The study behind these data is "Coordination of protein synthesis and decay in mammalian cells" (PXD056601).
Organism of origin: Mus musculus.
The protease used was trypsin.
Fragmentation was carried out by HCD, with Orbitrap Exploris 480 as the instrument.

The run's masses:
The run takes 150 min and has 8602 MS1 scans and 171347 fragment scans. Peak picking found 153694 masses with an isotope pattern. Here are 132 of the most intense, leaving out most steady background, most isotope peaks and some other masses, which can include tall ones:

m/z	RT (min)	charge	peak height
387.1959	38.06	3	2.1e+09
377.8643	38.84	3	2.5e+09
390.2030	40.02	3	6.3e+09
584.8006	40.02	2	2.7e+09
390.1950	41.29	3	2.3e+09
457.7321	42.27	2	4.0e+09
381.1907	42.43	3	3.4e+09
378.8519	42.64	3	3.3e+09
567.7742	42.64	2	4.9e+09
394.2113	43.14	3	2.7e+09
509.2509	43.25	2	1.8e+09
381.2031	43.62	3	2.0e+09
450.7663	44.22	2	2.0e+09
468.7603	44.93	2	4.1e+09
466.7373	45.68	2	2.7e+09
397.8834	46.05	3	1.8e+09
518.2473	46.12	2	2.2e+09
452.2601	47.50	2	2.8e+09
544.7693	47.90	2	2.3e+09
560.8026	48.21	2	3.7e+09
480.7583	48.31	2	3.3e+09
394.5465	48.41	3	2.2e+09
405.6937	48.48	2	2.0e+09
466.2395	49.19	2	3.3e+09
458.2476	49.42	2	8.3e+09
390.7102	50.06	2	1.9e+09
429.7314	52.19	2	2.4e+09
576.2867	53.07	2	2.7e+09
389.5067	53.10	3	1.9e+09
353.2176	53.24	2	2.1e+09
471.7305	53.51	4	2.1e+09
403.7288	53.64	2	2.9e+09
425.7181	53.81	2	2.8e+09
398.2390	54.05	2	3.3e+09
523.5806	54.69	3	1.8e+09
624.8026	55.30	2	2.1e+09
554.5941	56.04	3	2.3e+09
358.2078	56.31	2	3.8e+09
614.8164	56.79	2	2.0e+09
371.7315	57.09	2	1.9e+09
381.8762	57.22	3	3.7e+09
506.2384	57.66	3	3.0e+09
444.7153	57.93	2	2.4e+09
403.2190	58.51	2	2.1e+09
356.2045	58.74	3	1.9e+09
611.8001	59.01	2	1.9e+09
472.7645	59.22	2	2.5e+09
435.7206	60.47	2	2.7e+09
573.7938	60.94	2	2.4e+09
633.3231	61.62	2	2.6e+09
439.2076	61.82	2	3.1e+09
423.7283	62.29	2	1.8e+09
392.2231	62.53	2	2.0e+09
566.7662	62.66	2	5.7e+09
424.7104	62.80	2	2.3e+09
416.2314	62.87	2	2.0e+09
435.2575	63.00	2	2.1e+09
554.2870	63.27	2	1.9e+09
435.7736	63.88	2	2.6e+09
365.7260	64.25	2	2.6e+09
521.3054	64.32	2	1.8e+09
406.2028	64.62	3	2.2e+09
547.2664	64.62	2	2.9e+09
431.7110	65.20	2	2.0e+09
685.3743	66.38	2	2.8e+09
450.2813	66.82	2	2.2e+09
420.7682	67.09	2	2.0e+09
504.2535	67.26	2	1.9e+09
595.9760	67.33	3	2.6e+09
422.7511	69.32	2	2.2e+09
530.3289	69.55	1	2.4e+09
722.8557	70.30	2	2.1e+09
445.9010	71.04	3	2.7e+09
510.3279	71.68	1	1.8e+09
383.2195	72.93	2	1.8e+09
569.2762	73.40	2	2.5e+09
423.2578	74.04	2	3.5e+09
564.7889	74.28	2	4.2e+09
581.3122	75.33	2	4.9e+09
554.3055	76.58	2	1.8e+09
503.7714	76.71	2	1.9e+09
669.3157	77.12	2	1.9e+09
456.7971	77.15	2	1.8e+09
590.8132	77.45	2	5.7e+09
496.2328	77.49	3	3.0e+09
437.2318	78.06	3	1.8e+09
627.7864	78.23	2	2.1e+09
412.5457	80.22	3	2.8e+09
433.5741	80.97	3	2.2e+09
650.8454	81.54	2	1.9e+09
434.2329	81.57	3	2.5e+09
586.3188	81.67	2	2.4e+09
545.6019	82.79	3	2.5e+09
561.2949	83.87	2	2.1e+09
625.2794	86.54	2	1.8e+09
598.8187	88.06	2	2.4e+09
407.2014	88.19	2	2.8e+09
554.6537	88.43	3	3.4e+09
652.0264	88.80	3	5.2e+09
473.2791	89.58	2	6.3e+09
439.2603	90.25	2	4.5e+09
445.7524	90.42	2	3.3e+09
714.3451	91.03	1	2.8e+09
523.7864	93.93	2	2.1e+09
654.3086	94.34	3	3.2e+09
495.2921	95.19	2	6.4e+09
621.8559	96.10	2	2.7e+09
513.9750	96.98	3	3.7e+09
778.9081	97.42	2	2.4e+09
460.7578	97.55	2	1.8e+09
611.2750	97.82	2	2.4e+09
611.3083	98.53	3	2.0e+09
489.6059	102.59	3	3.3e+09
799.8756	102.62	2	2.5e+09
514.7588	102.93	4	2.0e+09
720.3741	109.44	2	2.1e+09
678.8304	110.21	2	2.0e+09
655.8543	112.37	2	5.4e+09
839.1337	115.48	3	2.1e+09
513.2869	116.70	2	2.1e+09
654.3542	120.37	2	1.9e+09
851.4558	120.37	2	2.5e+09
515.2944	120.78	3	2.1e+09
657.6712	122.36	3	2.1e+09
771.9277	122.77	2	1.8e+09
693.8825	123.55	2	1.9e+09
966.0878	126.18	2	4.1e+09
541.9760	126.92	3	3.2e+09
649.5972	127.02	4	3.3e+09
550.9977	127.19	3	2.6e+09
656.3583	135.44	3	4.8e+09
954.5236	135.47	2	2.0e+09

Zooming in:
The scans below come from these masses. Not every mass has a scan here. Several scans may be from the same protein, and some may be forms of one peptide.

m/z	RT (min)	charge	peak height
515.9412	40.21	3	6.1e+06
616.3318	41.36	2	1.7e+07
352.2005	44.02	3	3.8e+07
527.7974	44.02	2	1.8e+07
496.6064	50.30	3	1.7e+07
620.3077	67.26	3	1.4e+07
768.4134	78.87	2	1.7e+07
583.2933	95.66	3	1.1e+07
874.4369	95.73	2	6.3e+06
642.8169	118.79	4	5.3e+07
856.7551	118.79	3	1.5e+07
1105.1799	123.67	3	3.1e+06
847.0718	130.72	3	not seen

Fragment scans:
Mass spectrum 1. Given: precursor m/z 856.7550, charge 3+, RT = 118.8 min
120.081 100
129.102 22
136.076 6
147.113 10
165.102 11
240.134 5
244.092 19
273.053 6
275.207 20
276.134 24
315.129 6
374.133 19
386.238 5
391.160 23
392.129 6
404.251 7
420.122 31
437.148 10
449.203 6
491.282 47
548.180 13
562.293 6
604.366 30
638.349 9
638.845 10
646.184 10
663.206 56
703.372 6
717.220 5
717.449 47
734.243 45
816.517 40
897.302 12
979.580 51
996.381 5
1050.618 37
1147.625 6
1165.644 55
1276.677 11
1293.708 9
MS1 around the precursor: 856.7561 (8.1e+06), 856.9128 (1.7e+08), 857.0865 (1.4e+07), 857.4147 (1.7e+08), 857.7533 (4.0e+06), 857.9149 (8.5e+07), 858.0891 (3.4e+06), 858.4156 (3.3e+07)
Assignments: y1+ +K = 147.11, y1-H2O+ = 129.10, F immonium = 120.08
Candidate: EFANHLQQLQGAFNDLIEEHSK [0.60]
Protein: Nuclear mitotic apparatus protein 1 (Numa1, E9Q7G0), if the peptide is right

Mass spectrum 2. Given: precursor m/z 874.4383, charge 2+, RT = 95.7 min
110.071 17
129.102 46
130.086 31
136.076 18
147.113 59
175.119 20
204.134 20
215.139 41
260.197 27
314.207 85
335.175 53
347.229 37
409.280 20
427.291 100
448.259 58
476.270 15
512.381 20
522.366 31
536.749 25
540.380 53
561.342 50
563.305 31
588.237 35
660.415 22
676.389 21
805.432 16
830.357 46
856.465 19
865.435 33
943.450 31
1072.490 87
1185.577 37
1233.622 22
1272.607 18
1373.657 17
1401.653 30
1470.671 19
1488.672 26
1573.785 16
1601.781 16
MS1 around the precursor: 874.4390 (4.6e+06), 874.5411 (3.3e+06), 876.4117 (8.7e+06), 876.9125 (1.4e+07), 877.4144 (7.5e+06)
Assignments: y1+ +K = 147.11, y2+ +L = 260.20, y3+ +S = 347.23, y4+ +E = 476.27, y5+ +S = 563.31, y6+ +L = 676.39, y7+ +E = 805.43, b5+ = 588.24, b7+ +LE = 830.36, b8+ +L = 943.45, b9+ +E = 1072.49, b9++ = 536.75, b10+ +L = 1185.58, b11+ +S = 1272.61, b12+ +E = 1401.65, b13+ +S = 1488.67, b14+ +L = 1601.78, y1-H2O+ = 129.10, y1-NH3+ = 130.09, y12-NH3+ = 1373.66, b13-H2O+ = 1470.67, prec-H2O++ = 865.44
Candidate: SNRDDLELELSESLK [0.99]
Protein: Nuclear mitotic apparatus protein 1 (Numa1, E9Q7G0)

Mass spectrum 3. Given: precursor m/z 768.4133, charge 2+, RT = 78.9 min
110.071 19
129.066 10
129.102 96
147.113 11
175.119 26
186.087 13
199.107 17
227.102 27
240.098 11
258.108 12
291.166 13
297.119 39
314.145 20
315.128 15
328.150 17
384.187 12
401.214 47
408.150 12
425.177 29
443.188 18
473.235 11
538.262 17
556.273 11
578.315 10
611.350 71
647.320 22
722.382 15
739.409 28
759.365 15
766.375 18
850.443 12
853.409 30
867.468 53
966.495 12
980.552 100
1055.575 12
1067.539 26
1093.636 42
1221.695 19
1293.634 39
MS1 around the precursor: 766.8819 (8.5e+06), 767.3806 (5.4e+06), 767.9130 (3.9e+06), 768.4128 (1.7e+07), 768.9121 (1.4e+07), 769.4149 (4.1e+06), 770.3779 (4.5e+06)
Assignments: y1+ +R = 175.12, y3+ +PE = 401.21, y5+ +PL = 611.35, y6+ +Q = 739.41, y7+ +Q = 867.47, y8+ +L = 980.55, y9+ +I = 1093.64, y10+ +Q = 1221.70, b3+ +EGQ = 315.13, b4+ +Q = 443.19, b5+ +I = 556.27, y3-NH3+ = 384.19, y6-NH3+ = 722.38, y7-NH3+ = 850.44, b3-H2O+ = 297.12, b4-H2O+ = 425.18, b5-H2O+ = 538.26, GQ internal = 186.09, PE-CO internal = 199.11, PE internal = 227.10, GQQ internal = 314.15
Candidate: EGQQILQQPLPER [0.99]
Protein: Nuclear mitotic apparatus protein 1 (Numa1, E9Q7G0)

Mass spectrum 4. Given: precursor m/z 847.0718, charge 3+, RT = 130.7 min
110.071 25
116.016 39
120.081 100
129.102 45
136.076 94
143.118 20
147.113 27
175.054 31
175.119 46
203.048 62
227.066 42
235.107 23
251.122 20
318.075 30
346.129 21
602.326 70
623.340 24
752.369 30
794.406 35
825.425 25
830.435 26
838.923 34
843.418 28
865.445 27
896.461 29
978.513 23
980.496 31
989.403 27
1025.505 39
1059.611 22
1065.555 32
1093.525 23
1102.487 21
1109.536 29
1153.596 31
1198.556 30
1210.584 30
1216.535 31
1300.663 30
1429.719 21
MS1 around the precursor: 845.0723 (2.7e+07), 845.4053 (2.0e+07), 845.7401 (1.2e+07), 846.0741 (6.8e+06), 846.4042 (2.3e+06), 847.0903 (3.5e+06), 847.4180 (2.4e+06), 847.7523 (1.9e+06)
Assignments: y1+ +K = 147.11, y5+ = 623.34, y8+ +DLE = 980.50, y9+ +E = 1109.54, y10+ +T = 1210.58, b8+ = 989.40, b9+ +L = 1102.49, b10+ +N = 1216.54, y1-H2O+ = 129.10, a2+ = 251.12, H immonium = 110.07, F immonium = 120.08
Candidate: FMLDHEESLNLTEDLESFLEK [0.90]
Protein: Nuclear mitotic apparatus protein 1 (Numa1, E9Q7G0)

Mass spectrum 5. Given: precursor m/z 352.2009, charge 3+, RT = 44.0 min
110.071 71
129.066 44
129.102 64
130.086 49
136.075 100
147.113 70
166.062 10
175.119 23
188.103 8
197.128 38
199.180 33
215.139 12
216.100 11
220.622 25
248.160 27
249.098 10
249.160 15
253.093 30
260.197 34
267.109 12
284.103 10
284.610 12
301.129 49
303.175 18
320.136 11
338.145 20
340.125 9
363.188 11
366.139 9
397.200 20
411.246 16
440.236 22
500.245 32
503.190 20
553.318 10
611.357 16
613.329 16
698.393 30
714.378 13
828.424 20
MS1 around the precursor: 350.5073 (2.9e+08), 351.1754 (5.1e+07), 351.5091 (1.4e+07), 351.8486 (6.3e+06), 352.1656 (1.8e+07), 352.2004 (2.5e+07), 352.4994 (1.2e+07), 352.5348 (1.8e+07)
Assignments: y1+ +K = 147.11, y2+ +T = 248.16, y3+ +D = 363.19, y4+ +H = 500.25, y5+ +I = 613.33, y6+ +T = 714.38, y7+ +N = 828.42, y1-H2O+ = 129.10, y1-NH3+ = 130.09, a2+ = 199.18, H immonium = 110.07
Candidate: IINTIHDTK [0.99]
Protein: Nuclear mitotic apparatus protein 1 (Numa1, E9Q7G0)

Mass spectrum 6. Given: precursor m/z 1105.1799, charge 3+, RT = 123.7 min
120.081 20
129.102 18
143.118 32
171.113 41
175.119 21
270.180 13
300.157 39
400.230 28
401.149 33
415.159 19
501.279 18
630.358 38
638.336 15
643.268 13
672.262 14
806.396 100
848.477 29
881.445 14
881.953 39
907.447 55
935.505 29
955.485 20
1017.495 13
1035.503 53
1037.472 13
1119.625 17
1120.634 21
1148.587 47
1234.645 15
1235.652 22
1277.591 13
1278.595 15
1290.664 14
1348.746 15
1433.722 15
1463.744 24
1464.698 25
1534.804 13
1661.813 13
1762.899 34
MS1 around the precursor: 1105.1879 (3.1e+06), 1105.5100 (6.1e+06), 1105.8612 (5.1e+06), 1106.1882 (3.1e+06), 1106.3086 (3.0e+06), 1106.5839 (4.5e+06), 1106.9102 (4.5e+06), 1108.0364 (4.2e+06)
Assignments: y1+ +R = 175.12, y6+ = 806.40, y7+ +T = 907.45, y8+ +Q = 1035.50, y9+ +L = 1148.59, y12+ +GDI = 1433.72, y14+ +PM = 1661.81, y8-H2O+ = 1017.50, PMGD internal = 401.15, F immonium = 120.08
Candidate: IASSSSENNFLSGSPSSPMGDILQTPQFQMR [0.90]
Protein: Nuclear mitotic apparatus protein 1 (Numa1, E9Q7G0)

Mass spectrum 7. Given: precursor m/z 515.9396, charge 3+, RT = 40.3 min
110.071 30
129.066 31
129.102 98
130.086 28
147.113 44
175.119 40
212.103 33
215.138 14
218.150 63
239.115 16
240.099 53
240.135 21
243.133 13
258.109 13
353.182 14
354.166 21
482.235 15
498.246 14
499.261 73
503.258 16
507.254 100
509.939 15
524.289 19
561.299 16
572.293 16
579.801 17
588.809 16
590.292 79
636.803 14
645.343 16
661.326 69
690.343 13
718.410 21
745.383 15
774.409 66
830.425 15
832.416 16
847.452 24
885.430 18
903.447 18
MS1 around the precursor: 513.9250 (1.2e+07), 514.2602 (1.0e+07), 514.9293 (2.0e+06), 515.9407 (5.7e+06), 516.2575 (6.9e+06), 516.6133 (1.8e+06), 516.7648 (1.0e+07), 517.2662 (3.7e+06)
Assignments: y1+ +K = 147.11, y2+ +A = 218.15, y6+ = 718.41, y7+ +E = 847.45, y9++ +TV = 524.29, y10++ +E = 588.81, y1-H2O+ = 129.10, y1-NH3+ = 130.09, y7-NH3+ = 830.43, y10-H2O++ = 579.80, b2-H2O+ = 239.12, b2-NH3+ = 240.10, b3-NH3+ = 353.18, prec-H2O+++ = 509.94
Candidate: QQLETVEKEKDAK [0.99]
Protein: Nuclear mitotic apparatus protein 1 (Numa1, E9Q7G0)

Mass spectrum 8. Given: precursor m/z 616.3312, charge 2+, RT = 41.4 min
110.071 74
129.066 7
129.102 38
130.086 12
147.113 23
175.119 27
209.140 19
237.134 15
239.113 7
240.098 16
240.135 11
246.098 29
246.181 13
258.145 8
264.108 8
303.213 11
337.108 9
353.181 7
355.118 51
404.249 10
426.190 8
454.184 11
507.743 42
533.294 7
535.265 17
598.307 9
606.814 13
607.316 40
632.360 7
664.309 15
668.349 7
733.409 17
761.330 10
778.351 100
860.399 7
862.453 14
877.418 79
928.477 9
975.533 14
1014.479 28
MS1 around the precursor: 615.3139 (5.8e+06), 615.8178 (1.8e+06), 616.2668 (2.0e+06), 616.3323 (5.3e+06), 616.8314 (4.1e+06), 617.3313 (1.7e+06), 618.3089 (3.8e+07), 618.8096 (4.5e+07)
Assignments: y1+ +K = 147.11, y3+ +KE = 404.25, y4+ +E = 533.29, y5+ +V = 632.36, y6+ +T = 733.41, y7+ +E = 862.45, y8+ +L = 975.53, y1-H2O+ = 129.10, y1-NH3+ = 130.09, y2-H2O+ = 258.15, b2-H2O+ = 239.11, b2-NH3+ = 240.10, b3-NH3+ = 353.18
Candidate: QQLETVEKEK [0.99]
Protein: Nuclear mitotic apparatus protein 1 (Numa1, E9Q7G0)
Another precursor seems to contribute: GC[Carbamidomethyl]HVNEC[Carbamidomethyl]LSR (2+, m/z 616.27): y1+ = 175.12, b3+ = 355.12, b4+ = 454.18, y4+ = 535.27, y5+ = 664.31, y6+ = 778.35, y7+ = 877.42, y8+ = 1014.48

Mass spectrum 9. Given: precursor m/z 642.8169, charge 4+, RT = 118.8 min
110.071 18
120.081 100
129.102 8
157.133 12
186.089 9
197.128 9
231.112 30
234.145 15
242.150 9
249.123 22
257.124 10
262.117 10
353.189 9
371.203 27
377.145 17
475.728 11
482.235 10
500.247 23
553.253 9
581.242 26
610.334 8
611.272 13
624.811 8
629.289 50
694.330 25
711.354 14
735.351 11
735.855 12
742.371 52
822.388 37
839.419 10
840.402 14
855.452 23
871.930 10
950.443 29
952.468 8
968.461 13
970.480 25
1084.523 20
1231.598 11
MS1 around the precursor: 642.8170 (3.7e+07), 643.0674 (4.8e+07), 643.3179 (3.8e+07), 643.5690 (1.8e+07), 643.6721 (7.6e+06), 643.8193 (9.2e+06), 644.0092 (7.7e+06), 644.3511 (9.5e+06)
Assignments: y2+ +SK = 234.15, y3+ +H = 371.20, y4+ +E = 500.25, y5+ +E = 629.29, y6+ +I = 742.37, y7+ +L = 855.45, y8+ +D = 970.48, y9+ +N = 1084.52, y10+ +F = 1231.60, b7+ = 840.40, b8+ +Q = 968.46, y1-H2O+ = 129.10, y3-H2O+ = 353.19, y4-H2O+ = 482.24, y5-H2O+ = 611.27, y8-H2O+ = 952.47, y13-H2O++ = 735.35, y13-NH3++ = 735.86, b5-H2O+ = 581.24, b6-H2O+ = 694.33, b7-H2O+ = 822.39, b8-H2O+ = 950.44, b8-H2O++ = 475.73, b11-H2O++ = 624.81, a2+ = 249.12, AN internal = 186.09, LQ internal = 242.15, QQ internal = 257.12, FN internal = 262.12, FND internal = 377.15, H immonium = 110.07, F immonium = 120.08
Candidate: EFANHLQQLQGAFNDLIEEHSK [0.99]
Protein: Nuclear mitotic apparatus protein 1 (Numa1, E9Q7G0)

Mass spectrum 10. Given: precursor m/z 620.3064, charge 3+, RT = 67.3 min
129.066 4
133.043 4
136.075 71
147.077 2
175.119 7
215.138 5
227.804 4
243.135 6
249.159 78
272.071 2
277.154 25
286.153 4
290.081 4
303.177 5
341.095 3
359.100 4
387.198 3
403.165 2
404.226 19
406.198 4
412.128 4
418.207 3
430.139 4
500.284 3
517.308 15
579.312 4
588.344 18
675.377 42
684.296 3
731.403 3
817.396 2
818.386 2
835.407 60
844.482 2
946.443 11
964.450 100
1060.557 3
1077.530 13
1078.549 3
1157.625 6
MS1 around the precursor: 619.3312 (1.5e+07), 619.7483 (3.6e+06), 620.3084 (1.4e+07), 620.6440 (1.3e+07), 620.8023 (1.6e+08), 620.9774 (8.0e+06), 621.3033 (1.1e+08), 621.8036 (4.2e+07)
Assignments: y6+ = 731.40, y7+ +L = 844.48, y9+ +SE = 1060.56, y10+ +P = 1157.63, y10++ = 579.31, b7-H2O+ = 684.30
Candidate: QAASSQEPSELEELRGK [0.90]
Protein: Nuclear mitotic apparatus protein 1 (Numa1, E9Q7G0)
Another precursor seems to contribute: YLEC[Carbamidomethyl]SALTQR (2+, m/z 620.80): y1+ = 175.12, b2+ = 277.15, y2+ = 303.18, y3+ = 404.23, b3+ = 406.20, y4+ = 517.31, y5+ = 588.34, y6+ = 675.38, y7+ = 835.41, y8+ = 964.45, y9+ = 1077.53

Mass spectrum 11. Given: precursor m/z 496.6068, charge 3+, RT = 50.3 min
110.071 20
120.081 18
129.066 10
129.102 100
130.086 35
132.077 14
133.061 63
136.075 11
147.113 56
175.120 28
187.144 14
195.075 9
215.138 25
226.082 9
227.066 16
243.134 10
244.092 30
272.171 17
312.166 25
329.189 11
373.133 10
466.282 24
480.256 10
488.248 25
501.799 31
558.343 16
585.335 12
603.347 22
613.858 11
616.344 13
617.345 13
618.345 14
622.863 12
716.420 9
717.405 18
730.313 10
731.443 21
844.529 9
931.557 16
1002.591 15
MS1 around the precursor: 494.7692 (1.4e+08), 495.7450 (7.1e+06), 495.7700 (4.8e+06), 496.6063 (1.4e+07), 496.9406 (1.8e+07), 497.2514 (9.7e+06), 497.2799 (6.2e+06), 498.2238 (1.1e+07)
Assignments: y1+ +K = 147.11, y5+ = 603.35, y6+ +K = 731.44, y7+ +L = 844.53, y8+ +S = 931.56, y8++ = 466.28, y9+ +A = 1002.59, y9++ = 501.80, y10++ +L = 558.34, y11++ +E = 622.86, b2+ +DQ = 244.09, b3+ +E = 373.13, y1-H2O+ = 129.10, y1-NH3+ = 130.09, y5-H2O+ = 585.34, y11-H2O++ = 613.86, b2-H2O+ = 226.08, b2-NH3+ = 227.07, EL-CO internal = 215.14, EL internal = 243.13
Candidate: DQELASLKEQAKK [0.99]
Protein: Nuclear mitotic apparatus protein 1 (Numa1, E9Q7G0)

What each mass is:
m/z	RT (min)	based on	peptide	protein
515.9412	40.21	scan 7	QQLETVEKEKDAK	Numa1
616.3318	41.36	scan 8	QQLETVEKEK	Numa1
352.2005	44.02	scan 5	IINTIHDTK	Numa1
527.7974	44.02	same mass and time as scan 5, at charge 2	IINTIHDTK	Numa1
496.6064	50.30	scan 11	DQELASLKEQAKK	Numa1
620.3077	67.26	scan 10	QAASSQEPSELEELRGK	Numa1
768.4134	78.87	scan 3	EGQQILQQPLPER	Numa1
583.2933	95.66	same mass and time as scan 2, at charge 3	SNRDDLELELSESLK	Numa1
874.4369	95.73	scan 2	SNRDDLELELSESLK	Numa1
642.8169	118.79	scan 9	EFANHLQQLQGAFNDLIEEHSK	Numa1
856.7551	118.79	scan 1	EFANHLQQLQGAFNDLIEEHSK (uncertain)	Numa1, if the peptide is right
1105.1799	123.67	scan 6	IASSSSENNFLSGSPSSPMGDILQTPQFQMR	Numa1
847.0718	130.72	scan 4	FMLDHEESLNLTEDLESFLEK	Numa1

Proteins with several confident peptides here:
- Scans 2, 3, 4, 5, 6, 7, 8, 9, 10 and 11: 10 peptides of Nuclear mitotic apparatus protein 1 (Numa1, E9Q7G0). These scans cover residues 39-60, 133-153, 185-215, 226-240, 266-282, 327-348, 512-524 and 598-610 of its 2094 residues. Scan 1 may belong here too.